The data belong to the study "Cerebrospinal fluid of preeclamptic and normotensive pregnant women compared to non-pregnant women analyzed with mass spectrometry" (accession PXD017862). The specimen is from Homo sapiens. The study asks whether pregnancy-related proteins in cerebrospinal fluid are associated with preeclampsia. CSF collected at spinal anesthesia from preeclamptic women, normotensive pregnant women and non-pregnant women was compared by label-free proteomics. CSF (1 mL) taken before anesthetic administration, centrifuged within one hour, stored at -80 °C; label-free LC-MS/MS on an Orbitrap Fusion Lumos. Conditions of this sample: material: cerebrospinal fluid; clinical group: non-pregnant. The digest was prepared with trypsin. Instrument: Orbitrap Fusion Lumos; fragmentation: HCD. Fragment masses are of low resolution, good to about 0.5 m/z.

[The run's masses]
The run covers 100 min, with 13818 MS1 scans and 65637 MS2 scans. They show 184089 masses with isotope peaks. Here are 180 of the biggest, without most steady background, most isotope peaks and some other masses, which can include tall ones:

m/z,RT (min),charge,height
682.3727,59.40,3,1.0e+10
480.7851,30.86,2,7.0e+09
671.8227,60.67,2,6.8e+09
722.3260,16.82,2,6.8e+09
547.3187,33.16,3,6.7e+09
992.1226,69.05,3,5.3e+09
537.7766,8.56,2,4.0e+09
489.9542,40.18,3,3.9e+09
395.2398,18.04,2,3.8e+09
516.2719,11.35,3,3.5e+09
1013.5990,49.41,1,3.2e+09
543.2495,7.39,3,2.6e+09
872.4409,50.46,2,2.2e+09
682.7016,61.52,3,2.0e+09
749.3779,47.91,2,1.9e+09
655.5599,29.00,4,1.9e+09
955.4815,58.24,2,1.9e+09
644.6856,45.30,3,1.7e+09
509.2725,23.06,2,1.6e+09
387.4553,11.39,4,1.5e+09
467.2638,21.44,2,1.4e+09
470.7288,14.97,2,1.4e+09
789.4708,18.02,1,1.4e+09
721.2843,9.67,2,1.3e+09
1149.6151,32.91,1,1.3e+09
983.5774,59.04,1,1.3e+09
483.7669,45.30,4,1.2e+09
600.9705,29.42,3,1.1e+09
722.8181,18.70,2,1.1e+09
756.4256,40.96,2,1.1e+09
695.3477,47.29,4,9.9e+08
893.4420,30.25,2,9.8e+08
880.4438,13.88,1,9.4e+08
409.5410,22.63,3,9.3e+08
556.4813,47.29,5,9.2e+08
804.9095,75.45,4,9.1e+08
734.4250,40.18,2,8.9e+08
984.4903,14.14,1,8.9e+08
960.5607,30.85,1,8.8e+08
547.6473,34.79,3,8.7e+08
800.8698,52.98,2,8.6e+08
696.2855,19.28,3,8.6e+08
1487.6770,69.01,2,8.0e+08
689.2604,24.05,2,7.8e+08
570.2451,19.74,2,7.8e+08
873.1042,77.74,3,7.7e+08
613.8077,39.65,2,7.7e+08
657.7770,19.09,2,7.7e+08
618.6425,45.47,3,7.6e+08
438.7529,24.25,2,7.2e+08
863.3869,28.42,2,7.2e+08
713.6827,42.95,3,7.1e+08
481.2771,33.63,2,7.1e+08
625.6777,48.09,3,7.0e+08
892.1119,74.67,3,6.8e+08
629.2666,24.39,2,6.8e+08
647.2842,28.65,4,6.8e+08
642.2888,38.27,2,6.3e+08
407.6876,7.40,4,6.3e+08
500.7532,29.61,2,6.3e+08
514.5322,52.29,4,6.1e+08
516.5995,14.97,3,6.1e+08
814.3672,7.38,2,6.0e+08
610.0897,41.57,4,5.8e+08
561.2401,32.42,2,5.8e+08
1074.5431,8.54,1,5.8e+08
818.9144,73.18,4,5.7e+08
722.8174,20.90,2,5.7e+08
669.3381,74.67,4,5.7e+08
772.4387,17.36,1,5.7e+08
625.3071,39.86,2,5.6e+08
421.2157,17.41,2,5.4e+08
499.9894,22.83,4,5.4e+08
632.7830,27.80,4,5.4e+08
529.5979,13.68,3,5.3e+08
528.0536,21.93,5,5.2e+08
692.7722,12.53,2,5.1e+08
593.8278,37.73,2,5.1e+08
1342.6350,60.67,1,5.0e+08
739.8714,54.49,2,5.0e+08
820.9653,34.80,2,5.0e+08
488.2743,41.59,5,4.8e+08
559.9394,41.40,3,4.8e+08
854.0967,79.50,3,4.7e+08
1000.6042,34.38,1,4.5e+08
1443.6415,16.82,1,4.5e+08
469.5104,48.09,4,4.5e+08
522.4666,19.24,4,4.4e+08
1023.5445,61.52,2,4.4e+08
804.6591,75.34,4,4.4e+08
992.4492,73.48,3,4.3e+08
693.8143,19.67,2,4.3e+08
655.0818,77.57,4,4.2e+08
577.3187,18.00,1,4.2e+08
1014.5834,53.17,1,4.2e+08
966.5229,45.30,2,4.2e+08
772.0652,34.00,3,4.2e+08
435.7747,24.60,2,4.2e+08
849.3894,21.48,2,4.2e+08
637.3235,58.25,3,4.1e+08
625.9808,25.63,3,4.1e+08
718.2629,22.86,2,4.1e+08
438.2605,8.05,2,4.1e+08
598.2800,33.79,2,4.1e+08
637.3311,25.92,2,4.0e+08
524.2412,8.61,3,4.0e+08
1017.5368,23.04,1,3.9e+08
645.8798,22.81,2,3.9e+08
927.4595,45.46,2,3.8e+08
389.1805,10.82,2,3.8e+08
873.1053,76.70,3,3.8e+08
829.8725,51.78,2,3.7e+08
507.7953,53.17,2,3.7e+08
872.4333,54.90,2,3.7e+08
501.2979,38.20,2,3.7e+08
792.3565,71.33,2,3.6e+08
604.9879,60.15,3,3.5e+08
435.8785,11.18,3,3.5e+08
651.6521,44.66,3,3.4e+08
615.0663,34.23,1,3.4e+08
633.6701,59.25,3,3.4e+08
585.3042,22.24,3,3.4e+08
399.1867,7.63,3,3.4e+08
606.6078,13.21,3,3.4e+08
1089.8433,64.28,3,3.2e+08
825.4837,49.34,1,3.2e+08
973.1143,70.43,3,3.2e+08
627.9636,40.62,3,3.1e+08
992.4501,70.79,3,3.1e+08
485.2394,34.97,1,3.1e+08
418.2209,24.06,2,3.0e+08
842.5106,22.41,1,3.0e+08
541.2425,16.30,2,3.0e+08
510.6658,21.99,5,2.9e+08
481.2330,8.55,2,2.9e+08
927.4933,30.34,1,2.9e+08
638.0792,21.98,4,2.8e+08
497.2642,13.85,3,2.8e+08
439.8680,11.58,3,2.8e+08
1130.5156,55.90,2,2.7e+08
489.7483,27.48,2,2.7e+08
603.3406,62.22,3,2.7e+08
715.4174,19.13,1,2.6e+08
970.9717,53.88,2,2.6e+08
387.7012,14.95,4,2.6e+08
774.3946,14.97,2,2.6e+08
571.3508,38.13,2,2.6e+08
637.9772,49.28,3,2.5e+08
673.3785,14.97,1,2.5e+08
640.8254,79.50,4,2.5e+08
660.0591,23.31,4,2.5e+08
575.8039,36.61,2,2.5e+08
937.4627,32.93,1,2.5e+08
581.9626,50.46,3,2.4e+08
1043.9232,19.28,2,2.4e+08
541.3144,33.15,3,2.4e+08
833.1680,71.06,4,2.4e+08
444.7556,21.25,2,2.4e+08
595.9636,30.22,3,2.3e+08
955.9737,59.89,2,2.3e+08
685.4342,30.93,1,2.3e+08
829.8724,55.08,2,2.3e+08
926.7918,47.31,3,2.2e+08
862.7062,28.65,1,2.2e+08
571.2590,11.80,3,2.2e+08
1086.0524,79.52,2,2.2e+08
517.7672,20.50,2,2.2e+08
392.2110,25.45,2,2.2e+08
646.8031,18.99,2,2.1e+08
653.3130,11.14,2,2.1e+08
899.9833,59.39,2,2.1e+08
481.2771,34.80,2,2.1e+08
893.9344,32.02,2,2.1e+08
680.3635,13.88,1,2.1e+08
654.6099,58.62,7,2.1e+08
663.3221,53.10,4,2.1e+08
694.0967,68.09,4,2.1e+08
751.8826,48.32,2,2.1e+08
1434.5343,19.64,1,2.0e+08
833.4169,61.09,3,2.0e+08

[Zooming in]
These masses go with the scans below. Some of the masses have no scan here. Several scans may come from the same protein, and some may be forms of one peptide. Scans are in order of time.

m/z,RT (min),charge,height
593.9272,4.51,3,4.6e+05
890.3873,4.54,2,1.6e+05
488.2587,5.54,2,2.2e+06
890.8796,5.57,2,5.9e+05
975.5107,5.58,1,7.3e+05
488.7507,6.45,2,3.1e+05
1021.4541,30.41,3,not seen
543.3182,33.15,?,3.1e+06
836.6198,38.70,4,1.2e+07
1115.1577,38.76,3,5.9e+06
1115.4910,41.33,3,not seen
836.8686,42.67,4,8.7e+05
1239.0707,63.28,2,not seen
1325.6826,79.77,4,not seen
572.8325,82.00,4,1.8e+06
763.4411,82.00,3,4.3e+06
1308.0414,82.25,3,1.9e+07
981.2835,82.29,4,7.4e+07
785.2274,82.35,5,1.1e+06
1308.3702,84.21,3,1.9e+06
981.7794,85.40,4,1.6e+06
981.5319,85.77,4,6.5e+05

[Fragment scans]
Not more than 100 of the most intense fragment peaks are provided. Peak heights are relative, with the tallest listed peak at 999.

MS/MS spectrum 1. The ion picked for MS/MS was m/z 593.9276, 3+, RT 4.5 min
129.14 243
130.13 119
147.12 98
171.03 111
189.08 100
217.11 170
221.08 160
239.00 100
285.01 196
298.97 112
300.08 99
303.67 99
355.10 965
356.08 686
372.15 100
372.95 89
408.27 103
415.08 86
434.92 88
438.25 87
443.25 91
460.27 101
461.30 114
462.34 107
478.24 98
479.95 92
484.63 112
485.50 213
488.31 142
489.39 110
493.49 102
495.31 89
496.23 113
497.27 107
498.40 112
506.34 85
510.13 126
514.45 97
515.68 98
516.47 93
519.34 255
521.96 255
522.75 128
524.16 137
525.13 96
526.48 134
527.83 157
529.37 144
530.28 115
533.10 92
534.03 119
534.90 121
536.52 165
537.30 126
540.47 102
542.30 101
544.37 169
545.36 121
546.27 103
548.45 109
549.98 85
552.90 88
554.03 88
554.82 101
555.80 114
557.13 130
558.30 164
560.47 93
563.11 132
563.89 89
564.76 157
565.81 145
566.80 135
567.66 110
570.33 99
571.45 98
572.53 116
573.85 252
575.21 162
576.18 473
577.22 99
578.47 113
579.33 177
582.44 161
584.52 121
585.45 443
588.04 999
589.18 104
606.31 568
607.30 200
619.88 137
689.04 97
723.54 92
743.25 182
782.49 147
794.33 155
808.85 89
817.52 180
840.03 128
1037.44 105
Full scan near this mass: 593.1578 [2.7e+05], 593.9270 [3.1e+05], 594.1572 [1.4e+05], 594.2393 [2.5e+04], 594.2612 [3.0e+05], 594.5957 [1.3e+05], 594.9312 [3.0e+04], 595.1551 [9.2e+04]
Peptide call: TDTSHHDQDHPTFNK, probability 99%
Fragment annotation: y1 = 147.12; a2 = 189.08; b2 = 217.11; y3 = 408.27; b9^2 = 519.34; b5 = 542.30; y5 = 606.31; y5+i = 607.30; y10^2 = 619.88; y6 = 743.25; y13^2 = 782.49; b7 = 794.33; b14^2 = 817.52; y14^2 = 840.03; b9 = 1037.44

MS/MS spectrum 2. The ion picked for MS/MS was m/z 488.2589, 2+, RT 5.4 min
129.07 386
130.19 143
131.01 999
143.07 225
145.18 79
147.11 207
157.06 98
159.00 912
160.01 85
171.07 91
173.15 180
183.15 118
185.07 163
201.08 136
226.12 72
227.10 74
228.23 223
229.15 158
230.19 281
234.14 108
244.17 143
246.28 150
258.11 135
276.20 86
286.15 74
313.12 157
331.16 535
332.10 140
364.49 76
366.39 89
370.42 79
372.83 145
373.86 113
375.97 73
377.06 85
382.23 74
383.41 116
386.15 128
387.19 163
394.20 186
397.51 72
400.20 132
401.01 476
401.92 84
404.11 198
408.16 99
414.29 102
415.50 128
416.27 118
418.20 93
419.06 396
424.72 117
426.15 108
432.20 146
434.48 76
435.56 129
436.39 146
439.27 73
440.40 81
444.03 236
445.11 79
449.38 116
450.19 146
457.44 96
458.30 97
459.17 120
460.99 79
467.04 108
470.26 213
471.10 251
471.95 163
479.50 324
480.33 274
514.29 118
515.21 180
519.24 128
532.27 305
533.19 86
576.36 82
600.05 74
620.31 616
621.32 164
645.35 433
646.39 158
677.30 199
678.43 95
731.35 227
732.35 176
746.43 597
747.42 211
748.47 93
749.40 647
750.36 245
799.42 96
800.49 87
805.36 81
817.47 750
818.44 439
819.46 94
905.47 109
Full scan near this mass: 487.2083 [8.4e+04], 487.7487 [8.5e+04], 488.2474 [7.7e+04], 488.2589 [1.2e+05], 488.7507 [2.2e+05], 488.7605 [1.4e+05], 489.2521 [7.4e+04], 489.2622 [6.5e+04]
Peptide call: SAATLQQEK, probability 99%
Fragment annotation: y1-H2O = 129.07; a2 = 131.01; y1 = 147.11; b2 = 159.00; b3 = 230.19; y2 = 276.20; b4-H2O = 313.12; b4 = 331.16; y3-NH3 = 387.19; y3 = 404.11; precursor-H2O^2 = 479.50; y4-H2O = 514.29; y4-NH3 = 515.21; y4 = 532.27; y4+i = 533.19; y5 = 645.35; y5+i = 646.39; y6 = 746.43; y6+i = 747.42; y7-H2O = 799.42; y7 = 817.47; y7+i = 818.44

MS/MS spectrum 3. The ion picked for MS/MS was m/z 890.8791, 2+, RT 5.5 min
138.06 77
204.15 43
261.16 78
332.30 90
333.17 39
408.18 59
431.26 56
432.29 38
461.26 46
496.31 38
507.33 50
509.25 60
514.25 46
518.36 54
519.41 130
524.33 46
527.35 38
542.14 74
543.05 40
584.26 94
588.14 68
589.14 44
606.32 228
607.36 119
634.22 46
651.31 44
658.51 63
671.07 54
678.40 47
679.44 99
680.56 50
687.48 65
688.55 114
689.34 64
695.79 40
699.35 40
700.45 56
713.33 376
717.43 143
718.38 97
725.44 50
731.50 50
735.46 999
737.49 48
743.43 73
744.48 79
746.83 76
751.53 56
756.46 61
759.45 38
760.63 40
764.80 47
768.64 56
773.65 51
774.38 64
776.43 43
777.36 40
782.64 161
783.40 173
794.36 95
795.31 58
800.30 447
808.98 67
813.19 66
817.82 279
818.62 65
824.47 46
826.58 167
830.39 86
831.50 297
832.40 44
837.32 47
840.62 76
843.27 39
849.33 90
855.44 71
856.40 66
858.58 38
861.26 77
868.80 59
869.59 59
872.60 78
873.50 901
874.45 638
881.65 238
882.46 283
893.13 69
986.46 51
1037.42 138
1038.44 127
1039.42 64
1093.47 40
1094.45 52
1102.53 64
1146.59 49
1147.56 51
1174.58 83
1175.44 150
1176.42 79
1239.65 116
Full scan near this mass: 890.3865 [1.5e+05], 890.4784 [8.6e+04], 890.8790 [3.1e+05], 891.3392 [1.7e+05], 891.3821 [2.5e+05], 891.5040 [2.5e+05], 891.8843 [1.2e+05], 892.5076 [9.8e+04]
Relative to scan 1, the neutral mass is about 0.98 Da heavier. Shared peaks include scan 1's b5, b7, b14^2, y3, y5 and y6.
Peptide call: TDTSHHDQ[Deamidated]DHPTFNK, probability 80%; or something unlisted, probability 20%
Fragment annotation: y2 = 261.16; y3 = 408.18; y4 = 509.25; a5 = 514.25; b5-H2O = 524.33; b5 = 542.14; y5 = 606.32; y5+i = 607.36; a6 = 651.31; b6 = 679.44; b6+i = 680.56; y6-H2O = 725.44; y6 = 743.43; b7-H2O = 776.43; b7 = 794.36; b7+i = 795.31; b14^2 = 817.82; y14-H2O^2 = 831.50; y7 = 858.58; y9 = 1102.53; b10 = 1175.44; b10+i = 1176.42; y10 = 1239.65

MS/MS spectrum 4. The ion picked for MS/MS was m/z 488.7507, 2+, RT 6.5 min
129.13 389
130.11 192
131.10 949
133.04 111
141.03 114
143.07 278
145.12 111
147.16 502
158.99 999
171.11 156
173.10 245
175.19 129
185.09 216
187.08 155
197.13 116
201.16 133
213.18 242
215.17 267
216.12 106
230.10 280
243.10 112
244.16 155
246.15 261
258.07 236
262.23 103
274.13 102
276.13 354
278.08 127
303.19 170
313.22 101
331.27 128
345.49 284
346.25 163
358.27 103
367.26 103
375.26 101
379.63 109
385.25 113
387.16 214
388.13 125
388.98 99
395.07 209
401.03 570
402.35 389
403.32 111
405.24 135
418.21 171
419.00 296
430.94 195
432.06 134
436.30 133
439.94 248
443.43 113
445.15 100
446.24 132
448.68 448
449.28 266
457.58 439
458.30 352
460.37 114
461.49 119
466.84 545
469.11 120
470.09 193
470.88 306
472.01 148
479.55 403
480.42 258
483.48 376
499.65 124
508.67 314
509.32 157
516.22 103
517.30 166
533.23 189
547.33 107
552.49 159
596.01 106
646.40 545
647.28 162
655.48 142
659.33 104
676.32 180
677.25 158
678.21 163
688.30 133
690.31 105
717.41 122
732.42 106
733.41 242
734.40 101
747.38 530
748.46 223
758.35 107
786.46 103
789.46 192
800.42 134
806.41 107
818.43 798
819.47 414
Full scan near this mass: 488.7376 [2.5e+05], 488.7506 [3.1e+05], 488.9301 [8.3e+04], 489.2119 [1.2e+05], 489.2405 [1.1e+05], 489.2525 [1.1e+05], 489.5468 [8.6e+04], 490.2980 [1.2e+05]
Against scan 2, the neutral mass is about 0.98 Da heavier. Recurring here: that scan's b2, b3, y1 and y2.
Peptide call: SAATLQQ[Deamidated]EK, probability 98%
Fragment annotation: y1-H2O = 129.13; a2 = 131.10; b2-H2O = 141.03; y1 = 147.16; b2 = 158.99; b3 = 230.10; y2 = 276.13; y3-H2O = 387.16; y3 = 405.24; precursor-H2O^2 = 479.55; y4 = 533.23; y5 = 646.40; y5+i = 647.28; y6 = 747.38; y6+i = 748.46; y7-H2O = 800.42; y7 = 818.43; y7+i = 819.47

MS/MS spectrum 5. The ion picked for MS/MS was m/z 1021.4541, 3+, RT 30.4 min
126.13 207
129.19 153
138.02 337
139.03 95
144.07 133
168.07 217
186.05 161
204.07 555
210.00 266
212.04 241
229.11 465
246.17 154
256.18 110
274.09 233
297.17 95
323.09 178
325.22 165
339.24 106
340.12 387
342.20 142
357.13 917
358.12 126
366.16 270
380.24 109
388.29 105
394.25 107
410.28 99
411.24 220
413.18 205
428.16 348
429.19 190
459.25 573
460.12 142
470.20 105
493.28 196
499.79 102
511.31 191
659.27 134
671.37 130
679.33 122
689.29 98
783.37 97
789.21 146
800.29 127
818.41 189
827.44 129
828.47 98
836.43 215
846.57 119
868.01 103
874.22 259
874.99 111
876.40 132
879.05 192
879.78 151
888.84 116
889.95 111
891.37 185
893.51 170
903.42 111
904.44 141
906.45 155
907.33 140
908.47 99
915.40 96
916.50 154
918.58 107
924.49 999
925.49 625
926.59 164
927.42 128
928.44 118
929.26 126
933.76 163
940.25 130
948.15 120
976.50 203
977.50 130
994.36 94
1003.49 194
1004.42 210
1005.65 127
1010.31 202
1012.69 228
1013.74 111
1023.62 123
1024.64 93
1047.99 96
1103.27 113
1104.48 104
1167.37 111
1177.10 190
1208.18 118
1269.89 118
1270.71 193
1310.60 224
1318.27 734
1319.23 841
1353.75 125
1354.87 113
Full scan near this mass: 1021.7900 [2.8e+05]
Peptide call: NNQAPGEEEEEEEEATNTHPPASLPSQK, probability 90%
Fragment annotation: y2^2 = 138.02; b2-NH3 = 212.04; b2 = 229.11; b3-NH3 = 340.12; b3 = 357.13; b3+i = 358.12; b4 = 428.16; y4 = 459.25; y4+i = 460.12; y6 = 659.27; y8 = 827.44; y9-H2O = 906.45; y17^2 = 918.58; y9 = 924.49; y9+i = 925.49; y24^2 = 1318.27; y25^2 = 1353.75

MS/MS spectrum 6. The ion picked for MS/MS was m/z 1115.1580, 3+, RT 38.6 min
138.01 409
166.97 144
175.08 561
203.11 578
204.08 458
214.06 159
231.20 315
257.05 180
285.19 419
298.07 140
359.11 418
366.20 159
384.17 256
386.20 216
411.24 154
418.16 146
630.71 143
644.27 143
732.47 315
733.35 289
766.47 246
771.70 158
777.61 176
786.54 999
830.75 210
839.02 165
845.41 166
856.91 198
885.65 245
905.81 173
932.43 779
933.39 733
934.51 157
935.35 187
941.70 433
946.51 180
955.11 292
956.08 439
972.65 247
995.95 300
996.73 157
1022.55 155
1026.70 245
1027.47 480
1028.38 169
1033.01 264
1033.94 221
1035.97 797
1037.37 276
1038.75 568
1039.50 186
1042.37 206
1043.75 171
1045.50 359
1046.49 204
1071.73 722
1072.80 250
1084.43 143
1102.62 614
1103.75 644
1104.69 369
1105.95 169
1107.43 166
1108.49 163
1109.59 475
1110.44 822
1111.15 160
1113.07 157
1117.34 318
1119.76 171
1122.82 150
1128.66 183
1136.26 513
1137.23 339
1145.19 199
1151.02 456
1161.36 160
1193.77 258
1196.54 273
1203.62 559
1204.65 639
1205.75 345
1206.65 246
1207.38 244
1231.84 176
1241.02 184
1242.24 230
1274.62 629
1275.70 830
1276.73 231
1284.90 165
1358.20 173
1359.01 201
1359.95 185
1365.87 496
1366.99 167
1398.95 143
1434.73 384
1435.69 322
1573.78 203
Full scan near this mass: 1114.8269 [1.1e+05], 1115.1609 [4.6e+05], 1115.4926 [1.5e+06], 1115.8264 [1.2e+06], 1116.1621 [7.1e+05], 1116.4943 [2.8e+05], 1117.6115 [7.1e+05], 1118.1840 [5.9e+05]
Peptide call: MVQEQC[Carbamidomethyl]C[Carbamidomethyl]HSQLEELHC[Carbamidomethyl]ATGISLANEQDR, probability 99%
Fragment annotation: y1 = 175.08; a2 = 203.11; b2 = 231.20; b3 = 359.11; y3 = 418.16; y5-NH3 = 644.27; y6 = 732.47; y14^2 = 786.54; y7 = 845.41; y22^3 = 856.91; y8 = 932.43; b15-H2O^2 = 946.51; y25^3 = 995.95; y26^3 = 1038.75; y9 = 1045.50; y9+i = 1046.49; y27^3 = 1071.73; y10 = 1102.62; y20^2 = 1136.26; y11 = 1203.62; y21^2 = 1204.65; b21-H2O^2 = 1241.02; y12 = 1274.62; y22^2 = 1284.90; y13 = 1434.73; y13+i = 1435.69

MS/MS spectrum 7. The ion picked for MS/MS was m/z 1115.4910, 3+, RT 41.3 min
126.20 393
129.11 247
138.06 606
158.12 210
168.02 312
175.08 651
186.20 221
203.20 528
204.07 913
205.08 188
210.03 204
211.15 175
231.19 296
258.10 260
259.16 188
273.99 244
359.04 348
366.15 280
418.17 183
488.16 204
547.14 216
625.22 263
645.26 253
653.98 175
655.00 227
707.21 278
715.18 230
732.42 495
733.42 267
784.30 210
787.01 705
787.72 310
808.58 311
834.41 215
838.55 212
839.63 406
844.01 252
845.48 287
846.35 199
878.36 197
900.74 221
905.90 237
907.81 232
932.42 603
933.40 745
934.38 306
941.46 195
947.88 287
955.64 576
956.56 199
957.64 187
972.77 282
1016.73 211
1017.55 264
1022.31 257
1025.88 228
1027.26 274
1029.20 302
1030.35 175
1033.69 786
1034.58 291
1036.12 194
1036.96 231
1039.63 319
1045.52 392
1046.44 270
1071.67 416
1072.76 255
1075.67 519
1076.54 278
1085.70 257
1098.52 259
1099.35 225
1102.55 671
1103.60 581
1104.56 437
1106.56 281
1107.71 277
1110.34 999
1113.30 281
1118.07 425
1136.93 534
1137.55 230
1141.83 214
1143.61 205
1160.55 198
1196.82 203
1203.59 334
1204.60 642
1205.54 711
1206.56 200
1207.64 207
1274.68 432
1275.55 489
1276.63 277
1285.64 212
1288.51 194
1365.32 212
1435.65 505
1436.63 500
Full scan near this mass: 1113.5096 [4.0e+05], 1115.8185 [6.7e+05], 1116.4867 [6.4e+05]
Against scan 6, the neutral mass is about 1.00 Da heavier. Shared peaks include that scan's b2, b3, y1, y3 and y14^2.
Peptide call: MVQEQC[Carbamidomethyl]C[Carbamidomethyl]HSQLEELHC[Carbamidomethyl]ATGISLAN[Deamidated]EQDR, probability 65%; or MVQEQC[Carbamidomethyl]C[Carbamidomethyl]HSQLEELHC[Carbamidomethyl]ATGISLANEQDR selected as M+1, probability 5%; or something unlisted, probability 30%
Either deamidation, or the instrument picked a heavier isotope.
Fragment annotation (best match): y1-NH3 = 158.12; y1 = 175.08; a2 = 203.20; b2 = 231.19; b3 = 359.04; y3 = 418.17; b4 = 488.16; y4 = 547.14; y14^2 = 787.01; y7 = 846.35; y16^2 = 907.81; y8 = 933.40; y8+i = 934.38; b15^2 = 955.64; y17^2 = 972.77; y18^2 = 1029.20; y20^2 = 1136.93; b9 = 1160.55; y11 = 1204.60; y21^2 = 1205.54; y12 = 1275.55; y12+i = 1276.63; b10 = 1288.51; y23^2 = 1365.32; y13 = 1435.65; y13+i = 1436.63

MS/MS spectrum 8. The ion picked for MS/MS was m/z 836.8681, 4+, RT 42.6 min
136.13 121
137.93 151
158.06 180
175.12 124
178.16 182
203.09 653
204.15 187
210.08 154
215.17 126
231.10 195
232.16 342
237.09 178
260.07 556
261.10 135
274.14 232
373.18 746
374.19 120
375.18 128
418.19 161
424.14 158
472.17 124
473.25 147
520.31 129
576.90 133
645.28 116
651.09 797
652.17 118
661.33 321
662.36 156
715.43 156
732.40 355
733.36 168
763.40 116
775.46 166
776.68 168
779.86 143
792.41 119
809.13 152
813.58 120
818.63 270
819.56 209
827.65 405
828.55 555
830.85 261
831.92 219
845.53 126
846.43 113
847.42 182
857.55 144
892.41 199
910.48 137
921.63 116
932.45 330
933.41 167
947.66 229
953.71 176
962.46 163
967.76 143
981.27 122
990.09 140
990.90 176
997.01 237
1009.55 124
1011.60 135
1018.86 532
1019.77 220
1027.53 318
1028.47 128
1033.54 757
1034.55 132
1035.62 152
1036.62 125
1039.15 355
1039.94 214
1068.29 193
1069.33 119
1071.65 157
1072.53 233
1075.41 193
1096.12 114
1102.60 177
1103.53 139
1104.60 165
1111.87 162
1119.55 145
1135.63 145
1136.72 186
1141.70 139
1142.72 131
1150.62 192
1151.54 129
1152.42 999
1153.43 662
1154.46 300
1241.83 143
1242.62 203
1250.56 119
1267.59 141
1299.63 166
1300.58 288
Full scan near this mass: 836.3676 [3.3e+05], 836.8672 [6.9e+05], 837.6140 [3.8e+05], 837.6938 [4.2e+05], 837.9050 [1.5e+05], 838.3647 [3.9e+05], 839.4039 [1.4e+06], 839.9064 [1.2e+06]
Peptide call: MVQEQC[Carbamidomethyl]C[Carbamidomethyl]HSQ[Deamidated]LEELHC[Carbamidomethyl]ATGISLANEQDR, probability 35%; or MVQ[Deamidated]EQC[Carbamidomethyl]C[Carbamidomethyl]HSQLEELHC[Carbamidomethyl]ATGISLANEQDR, probability 30%; or MVQEQ[Deamidated]C[Carbamidomethyl]C[Carbamidomethyl]HSQLEELHC[Carbamidomethyl]ATGISLANEQDR, probability 25%
The site of the modification is ambiguous.
Fragment annotation (best match): y1 = 175.12; a2 = 203.09; b2 = 231.10; y3 = 418.19; b10^2 = 645.28; y5 = 661.33; y5+i = 662.36; y6 = 732.40; y6+i = 733.36; b13^2 = 830.85; y7 = 845.53; y8 = 932.45; y8+i = 933.41; y26^3 = 1039.15; b17^2 = 1071.65; y10 = 1102.60; y10+i = 1103.53; y20^2 = 1136.72; b19^2 = 1150.62; b21^2 = 1250.56

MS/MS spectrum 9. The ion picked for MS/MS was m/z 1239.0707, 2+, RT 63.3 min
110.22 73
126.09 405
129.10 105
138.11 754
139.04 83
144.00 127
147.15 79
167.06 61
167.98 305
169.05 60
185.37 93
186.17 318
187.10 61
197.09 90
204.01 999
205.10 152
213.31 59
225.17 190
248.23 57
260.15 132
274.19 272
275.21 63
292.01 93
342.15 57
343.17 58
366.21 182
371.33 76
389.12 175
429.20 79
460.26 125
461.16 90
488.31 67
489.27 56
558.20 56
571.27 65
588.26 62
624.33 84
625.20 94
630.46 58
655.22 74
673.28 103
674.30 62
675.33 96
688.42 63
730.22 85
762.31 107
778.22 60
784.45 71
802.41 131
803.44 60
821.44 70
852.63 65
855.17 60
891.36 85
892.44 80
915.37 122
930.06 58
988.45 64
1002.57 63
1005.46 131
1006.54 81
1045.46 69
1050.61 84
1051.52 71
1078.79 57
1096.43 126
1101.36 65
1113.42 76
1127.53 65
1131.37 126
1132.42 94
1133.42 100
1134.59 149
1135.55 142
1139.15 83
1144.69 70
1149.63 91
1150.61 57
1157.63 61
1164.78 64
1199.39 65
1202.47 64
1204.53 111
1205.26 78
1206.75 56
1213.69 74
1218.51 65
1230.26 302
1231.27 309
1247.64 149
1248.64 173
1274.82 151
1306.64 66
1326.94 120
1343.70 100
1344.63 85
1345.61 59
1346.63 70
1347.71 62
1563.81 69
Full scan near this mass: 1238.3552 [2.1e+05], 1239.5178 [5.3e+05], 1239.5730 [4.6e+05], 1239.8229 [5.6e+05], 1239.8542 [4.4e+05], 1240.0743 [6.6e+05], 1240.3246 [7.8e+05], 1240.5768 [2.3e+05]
Peptide call: HSGFEDELSEVLENQ[Deamidated]SSQAELK, probability 90%; or HSGFEDELSEVLEN[Deamidated]QSSQAELK, probability 5%
The site of the modification is ambiguous.
Fragment annotation (best match): y1-H2O = 129.10; y1 = 147.15; a2 = 197.09; b2 = 225.17; y2 = 260.15; y3-H2O = 371.33; y3 = 389.12; b4 = 429.20; y4 = 460.26; b5 = 558.20; y5-NH3 = 571.27; y5 = 588.26; y11^2 = 624.33; b6-H2O = 655.22; b6 = 673.28; y6 = 675.33; y7 = 762.31; b7-H2O = 784.45; b7 = 802.41; b7+i = 803.44; y8 = 891.36; b8 = 915.37; y9-NH3 = 988.45; b9 = 1002.57; y9 = 1005.46; y9+i = 1006.54; b10-H2O = 1113.42; b10 = 1131.37; b10+i = 1132.42; y10 = 1134.59; a11 = 1202.47; precursor-H2O^2 = 1230.26; y11 = 1247.64; b12 = 1343.70; b12+i = 1344.63; y12 = 1346.63; y12+i = 1347.71

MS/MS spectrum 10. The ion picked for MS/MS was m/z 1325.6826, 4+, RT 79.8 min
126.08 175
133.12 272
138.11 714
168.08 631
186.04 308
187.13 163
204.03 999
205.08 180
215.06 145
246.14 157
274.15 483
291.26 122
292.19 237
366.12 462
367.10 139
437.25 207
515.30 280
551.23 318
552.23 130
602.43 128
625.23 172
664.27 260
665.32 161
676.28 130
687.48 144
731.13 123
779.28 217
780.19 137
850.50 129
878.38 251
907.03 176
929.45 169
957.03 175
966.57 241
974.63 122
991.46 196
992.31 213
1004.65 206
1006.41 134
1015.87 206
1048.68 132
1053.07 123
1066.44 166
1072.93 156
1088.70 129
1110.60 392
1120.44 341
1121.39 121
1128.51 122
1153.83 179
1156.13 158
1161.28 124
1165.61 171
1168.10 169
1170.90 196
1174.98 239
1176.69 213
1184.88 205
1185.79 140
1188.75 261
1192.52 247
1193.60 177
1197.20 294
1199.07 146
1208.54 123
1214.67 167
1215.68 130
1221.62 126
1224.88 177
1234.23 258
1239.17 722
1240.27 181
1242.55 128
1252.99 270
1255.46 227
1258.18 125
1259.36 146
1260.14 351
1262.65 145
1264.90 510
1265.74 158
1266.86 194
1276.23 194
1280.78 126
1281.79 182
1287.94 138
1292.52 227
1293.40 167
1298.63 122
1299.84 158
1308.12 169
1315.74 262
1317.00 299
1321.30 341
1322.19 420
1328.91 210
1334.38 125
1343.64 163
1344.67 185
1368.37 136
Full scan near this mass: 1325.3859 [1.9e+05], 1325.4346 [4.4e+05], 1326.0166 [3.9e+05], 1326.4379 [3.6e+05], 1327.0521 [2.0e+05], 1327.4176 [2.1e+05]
Peptide call: none found

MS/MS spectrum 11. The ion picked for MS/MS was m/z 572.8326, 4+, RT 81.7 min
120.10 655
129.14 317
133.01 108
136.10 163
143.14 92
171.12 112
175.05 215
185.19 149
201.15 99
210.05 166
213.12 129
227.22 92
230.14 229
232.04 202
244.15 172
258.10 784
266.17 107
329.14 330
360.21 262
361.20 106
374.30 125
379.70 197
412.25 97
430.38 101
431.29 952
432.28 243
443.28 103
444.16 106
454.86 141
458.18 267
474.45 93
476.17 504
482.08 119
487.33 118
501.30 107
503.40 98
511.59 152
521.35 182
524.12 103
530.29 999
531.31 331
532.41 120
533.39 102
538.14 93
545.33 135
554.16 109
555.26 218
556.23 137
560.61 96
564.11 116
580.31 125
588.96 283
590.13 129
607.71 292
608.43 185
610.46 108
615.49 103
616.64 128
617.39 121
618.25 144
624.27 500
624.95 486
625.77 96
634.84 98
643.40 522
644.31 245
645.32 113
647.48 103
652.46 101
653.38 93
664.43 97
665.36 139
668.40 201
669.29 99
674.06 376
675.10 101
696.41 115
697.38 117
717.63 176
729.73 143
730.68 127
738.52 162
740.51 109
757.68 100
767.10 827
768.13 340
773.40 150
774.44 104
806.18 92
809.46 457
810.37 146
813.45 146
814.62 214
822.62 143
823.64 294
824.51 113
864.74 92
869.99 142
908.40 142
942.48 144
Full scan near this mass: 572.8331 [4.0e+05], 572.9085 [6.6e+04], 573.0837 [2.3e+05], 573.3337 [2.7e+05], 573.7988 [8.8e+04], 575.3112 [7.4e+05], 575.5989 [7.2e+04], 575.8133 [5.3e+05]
Peptide call: LDAHKVLSALQAVQ[Deamidated]GLLVAQGR, probability 90%
Fragment annotation: y1 = 175.05; a2 = 201.15; y3 = 360.21; y4 = 431.29; y4+i = 432.28; y5 = 530.29; y5+i = 531.31; b11^2 = 588.96; b12^2 = 624.27; y6 = 643.40; y6+i = 644.31; b6 = 664.43; b13^2 = 674.06; b14^2 or y7-H2O = 738.52; b15^2 = 767.10; y8 = 813.45; b16^2 = 823.64; y9 = 942.48

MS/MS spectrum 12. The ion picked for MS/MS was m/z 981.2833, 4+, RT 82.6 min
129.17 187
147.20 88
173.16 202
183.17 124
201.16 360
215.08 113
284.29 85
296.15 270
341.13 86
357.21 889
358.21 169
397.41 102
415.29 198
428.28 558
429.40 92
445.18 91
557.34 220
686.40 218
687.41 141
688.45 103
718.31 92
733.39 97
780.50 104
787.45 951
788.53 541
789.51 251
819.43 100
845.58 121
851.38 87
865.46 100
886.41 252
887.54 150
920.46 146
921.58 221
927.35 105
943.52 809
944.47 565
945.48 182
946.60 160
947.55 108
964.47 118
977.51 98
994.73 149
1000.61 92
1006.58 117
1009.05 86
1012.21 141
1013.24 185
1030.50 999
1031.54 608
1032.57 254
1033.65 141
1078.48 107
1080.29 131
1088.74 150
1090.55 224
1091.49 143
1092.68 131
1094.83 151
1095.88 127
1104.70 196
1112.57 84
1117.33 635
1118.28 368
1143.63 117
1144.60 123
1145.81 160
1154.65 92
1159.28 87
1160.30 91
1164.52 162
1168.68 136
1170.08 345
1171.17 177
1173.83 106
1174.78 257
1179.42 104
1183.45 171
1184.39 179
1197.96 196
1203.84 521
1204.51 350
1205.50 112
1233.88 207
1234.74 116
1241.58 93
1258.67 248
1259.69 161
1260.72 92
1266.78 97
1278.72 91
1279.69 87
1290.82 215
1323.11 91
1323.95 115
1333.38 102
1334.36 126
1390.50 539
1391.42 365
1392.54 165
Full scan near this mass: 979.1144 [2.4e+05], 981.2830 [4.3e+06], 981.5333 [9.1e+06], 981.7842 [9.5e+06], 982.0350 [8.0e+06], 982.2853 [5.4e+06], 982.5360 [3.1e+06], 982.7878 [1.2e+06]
Peptide call: LSITGTYDLKSVLGQLGITKVFSNGADLSGVTEEAPLK, probability 99%
Fragment annotation: y1 = 147.20; a2 = 173.16; b2 = 201.16; b3-H2O = 296.15; y3 = 357.21; y3+i = 358.21; b4 = 415.29; y4 = 428.28; y4+i = 429.40; y5 = 557.34; y6 = 686.40; y7 = 787.45; y7+i = 788.53; b16^2 = 845.58; b8 = 851.38; y8 = 886.41; y8+i = 887.54; y9 = 943.52; y9+i = 944.47; b9 = 964.47; y10 = 1030.50; y10+i = 1031.54; y21^2 = 1088.74; b21^2 = 1094.83; y22^2 = 1117.33; y11 = 1143.63; y34^3 = 1170.08; y23^2 = 1173.83; y35^3 = 1203.84; y12 = 1258.67; y12+i = 1259.69; b12 = 1278.72; b12+i = 1279.69; b27^2 = 1390.50

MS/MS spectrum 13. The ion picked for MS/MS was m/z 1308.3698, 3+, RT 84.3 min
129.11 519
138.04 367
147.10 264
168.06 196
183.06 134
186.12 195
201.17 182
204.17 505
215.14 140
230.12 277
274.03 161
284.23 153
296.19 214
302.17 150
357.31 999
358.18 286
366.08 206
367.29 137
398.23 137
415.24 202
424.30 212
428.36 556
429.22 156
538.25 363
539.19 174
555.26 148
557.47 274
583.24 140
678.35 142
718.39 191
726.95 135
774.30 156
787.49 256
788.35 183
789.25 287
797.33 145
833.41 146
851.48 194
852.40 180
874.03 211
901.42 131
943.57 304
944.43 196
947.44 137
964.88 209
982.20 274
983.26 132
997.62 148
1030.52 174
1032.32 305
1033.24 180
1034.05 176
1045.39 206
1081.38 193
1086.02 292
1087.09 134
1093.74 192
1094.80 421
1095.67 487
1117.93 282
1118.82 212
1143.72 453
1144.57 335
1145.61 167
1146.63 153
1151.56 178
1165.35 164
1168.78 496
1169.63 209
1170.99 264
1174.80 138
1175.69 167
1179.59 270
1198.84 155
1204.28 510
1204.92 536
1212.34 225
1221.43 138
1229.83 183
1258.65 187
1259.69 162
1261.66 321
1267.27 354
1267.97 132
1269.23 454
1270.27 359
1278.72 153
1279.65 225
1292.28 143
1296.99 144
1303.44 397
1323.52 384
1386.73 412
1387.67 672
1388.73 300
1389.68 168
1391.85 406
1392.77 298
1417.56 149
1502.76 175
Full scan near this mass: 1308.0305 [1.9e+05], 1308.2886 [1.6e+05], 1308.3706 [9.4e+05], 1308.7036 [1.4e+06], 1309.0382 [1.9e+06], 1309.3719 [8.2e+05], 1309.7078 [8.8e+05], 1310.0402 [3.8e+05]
Against scan 12, this peptide measures about 0.98 Da heavier. Recurring here: scan 12's y4, y5, y7, y9, y10, y11, y12 and y35^3.
Peptide call: LSITGTYDLKSVLGQLGITKVFSN[Deamidated]GADLSGVTEEAPLK, probability 80%; or something unlisted, probability 20%
Fragment annotation: y1-H2O = 129.11; y1 = 147.10; b2 = 201.17; y3 = 357.31; y3+i = 358.18; b4 = 415.24; y4 = 428.36; y4+i = 429.22; y5 = 557.47; b7-H2O = 718.39; y7 = 787.49; b15^2 = 789.25; b8 = 851.48; b17^2 = 874.03; y9 = 943.57; y9+i = 944.43; y19^2 = 982.20; y10 = 1030.52; y20^2 = 1032.32; b20^2 = 1045.39; b21^2 = 1094.80; y22^2 or y32^3 = 1117.93; y11 = 1143.72; y11+i = 1144.57; b11 = 1179.59; y35^3 = 1204.28; y12 = 1258.65; y12+i = 1259.69; b24^2 = 1269.23; b12 = 1278.72; y26^2 = 1323.52; y14 = 1386.73; b13 = 1391.85; b13+i = 1392.77

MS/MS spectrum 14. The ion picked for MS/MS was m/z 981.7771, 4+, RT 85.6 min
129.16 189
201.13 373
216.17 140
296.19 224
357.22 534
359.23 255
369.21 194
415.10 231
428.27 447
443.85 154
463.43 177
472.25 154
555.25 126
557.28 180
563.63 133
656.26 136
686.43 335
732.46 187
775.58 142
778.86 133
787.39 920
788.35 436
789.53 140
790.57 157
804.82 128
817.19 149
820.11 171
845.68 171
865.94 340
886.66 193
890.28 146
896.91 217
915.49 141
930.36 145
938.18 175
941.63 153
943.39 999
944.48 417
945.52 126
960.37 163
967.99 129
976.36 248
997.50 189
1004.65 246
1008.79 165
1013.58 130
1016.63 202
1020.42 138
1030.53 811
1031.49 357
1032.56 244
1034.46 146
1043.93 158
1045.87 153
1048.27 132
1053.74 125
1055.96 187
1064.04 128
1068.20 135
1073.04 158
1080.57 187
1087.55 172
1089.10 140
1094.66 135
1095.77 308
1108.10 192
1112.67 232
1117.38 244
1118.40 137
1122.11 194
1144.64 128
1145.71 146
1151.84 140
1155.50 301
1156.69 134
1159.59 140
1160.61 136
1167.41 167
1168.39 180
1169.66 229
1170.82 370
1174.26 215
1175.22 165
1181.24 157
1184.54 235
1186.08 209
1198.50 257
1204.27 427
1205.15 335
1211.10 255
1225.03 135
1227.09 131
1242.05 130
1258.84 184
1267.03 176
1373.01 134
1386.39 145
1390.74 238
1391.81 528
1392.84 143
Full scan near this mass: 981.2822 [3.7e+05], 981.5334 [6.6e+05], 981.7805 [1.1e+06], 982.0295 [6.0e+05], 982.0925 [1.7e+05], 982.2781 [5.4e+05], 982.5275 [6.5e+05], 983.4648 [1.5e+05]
Peptide call: LSITGTYDLKSVLGQLGITKVFSN[Deamidated]GADLSGVTEEAPLK selected as M+1, probability 85%; or something unlisted, probability 15%
Fragment annotation: b2 = 201.13; b3-H2O = 296.19; y3 = 357.22; y4 = 428.27; y8^2 = 443.85; b5 = 472.25; y5 = 557.28; y6 = 686.43; y7 = 787.39; y7+i = 788.35; b16^2 = 845.68; y9 = 943.39; y9+i = 944.48; y10 = 1030.53; y10+i = 1031.49; y21^2 = 1089.10; b21^2 = 1094.66; b22^2 = 1168.39; y23^2 = 1174.26; y35^3 = 1204.27; y27^2 = 1373.01; b27^2 = 1390.74; b13 = 1391.81; b13+i = 1392.84

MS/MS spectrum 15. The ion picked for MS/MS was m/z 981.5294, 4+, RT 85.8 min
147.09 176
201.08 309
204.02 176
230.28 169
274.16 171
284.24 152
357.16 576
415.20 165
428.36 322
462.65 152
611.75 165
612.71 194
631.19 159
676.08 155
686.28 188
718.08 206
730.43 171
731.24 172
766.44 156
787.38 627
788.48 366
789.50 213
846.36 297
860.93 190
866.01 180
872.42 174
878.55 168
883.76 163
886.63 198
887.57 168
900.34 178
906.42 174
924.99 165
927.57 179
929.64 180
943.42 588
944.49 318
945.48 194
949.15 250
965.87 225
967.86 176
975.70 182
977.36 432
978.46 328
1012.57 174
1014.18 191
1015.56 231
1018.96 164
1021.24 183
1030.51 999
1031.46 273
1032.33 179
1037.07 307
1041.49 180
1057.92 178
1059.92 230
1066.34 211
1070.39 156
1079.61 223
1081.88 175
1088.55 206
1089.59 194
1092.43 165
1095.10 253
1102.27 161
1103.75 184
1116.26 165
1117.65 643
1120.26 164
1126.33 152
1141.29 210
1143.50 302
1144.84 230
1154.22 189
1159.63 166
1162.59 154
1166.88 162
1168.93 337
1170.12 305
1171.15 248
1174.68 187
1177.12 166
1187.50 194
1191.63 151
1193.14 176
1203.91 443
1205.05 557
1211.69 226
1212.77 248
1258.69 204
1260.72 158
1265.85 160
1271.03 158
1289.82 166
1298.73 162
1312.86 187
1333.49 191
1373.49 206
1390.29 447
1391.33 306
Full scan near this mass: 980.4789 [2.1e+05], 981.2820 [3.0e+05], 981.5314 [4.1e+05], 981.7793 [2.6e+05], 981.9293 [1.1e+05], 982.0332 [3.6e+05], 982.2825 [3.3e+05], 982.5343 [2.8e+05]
Against scan 12, the neutral mass is about 0.98 Da heavier. Recurring here: scan 12's y6, y7, y9, y10, y11, y12, y22^2 and y35^3.
Peptide call: LSITGTYDLKSVLGQLGITKVFSN[Deamidated]GADLSGVTEEAPLK, probability 65%; or LSITGTYDLKSVLGQLGITKVFSNGADLSGVTEEAPLK selected as M+1, probability 15%; or LSITGTYDLKSVLGQ[Deamidated]LGITKVFSNGADLSGVTEEAPLK, probability 10%
Fragment annotation (best match): y1 = 147.09; b2 = 201.08; y3 = 357.16; b4 = 415.20; y4 = 428.36; y6 = 686.28; y7 = 787.38; y7+i = 788.48; y9 = 943.42; y9+i = 944.49; precursor-H2O^4 = 977.36; y10 = 1030.51; y10+i = 1031.46; b21^2 = 1095.10; y22^2 = 1117.65; y11 = 1143.50; b11-NH3 = 1162.59; y35^3 = 1203.91; b23^2 = 1211.69; y12 = 1258.69

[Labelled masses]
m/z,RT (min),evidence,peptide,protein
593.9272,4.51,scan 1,TDTSHHDQDHPTFNK,SERPINA1
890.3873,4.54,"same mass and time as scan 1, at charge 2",TDTSHHDQDHPTFNK,SERPINA1
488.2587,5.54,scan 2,SAATLQQEK,FBLN1
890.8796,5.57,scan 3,TDTSHHDQ[Deamidated]DHPTFNK (uncertain),"SERPINA1, if the peptide is right"
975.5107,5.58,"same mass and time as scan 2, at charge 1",SAATLQQEK,FBLN1
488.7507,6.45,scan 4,SAATLQQ[Deamidated]EK,FBLN1
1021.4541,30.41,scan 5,NNQAPGEEEEEEEEATNTHPPASLPSQK,CHGA
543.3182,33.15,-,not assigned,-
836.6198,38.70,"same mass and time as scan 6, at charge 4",MVQEQC[Carbamidomethyl]C[Carbamidomethyl]HSQLEELHC[Carbamidomethyl]ATGISLANEQDR,FBLN1
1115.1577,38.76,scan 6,MVQEQC[Carbamidomethyl]C[Carbamidomethyl]HSQLEELHC[Carbamidomethyl]ATGISLANEQDR,FBLN1
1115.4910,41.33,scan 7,MVQEQC[Carbamidomethyl]C[Carbamidomethyl]HSQLEELHC[Carbamidomethyl]ATGISLAN[Deamidated]EQDR (uncertain),"FBLN1, if the peptide is right"
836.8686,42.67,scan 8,MVQEQC[Carbamidomethyl]C[Carbamidomethyl]HSQ[Deamidated]LEELHC[Carbamidomethyl]ATGISLANEQDR (site uncertain),FBLN1
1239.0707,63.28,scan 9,HSGFEDELSEVLENQ[Deamidated]SSQAELK (site uncertain),CHGA
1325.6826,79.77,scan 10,not assigned,-
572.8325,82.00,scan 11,LDAHKVLSALQAVQ[Deamidated]GLLVAQGR,AGT
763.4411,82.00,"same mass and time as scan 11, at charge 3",LDAHKVLSALQAVQ[Deamidated]GLLVAQGR,AGT
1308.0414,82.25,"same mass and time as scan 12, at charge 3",LSITGTYDLKSVLGQLGITKVFSNGADLSGVTEEAPLK,SERPINA1
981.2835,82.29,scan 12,LSITGTYDLKSVLGQLGITKVFSNGADLSGVTEEAPLK,SERPINA1
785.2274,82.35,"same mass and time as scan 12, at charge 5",LSITGTYDLKSVLGQLGITKVFSNGADLSGVTEEAPLK,SERPINA1
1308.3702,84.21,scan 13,LSITGTYDLKSVLGQLGITKVFSN[Deamidated]GADLSGVTEEAPLK (uncertain),"SERPINA1, if the peptide is right"
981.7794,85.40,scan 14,LSITGTYDLKSVLGQLGITKVFSN[Deamidated]GADLSGVTEEAPLK selected as M+1,SERPINA1
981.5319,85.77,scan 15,LSITGTYDLKSVLGQLGITKVFSN[Deamidated]GADLSGVTEEAPLK (modification uncertain),SERPINA1

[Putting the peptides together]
- Scans 1, 12, 14 and 15: 2 peptides of Alpha-1-antitrypsin (SERPINA1, P01009). These scans cover residues 35-49 and 315-352 of its 418 residues. Scans 3 and 13 may belong here too.
- Scans 2, 4, 6 and 8: 2 peptides of Fibulin-1 (FBLN1, P23142). These scans cover residues 63-90 and 563-571 of its 703 residues. Scan 7 may belong here too.
- Scans 5 and 9: 2 peptides of Chromogranin-A (CHGA, P10645). These scans cover residues 97-118 and 166-193 of its 457 residues.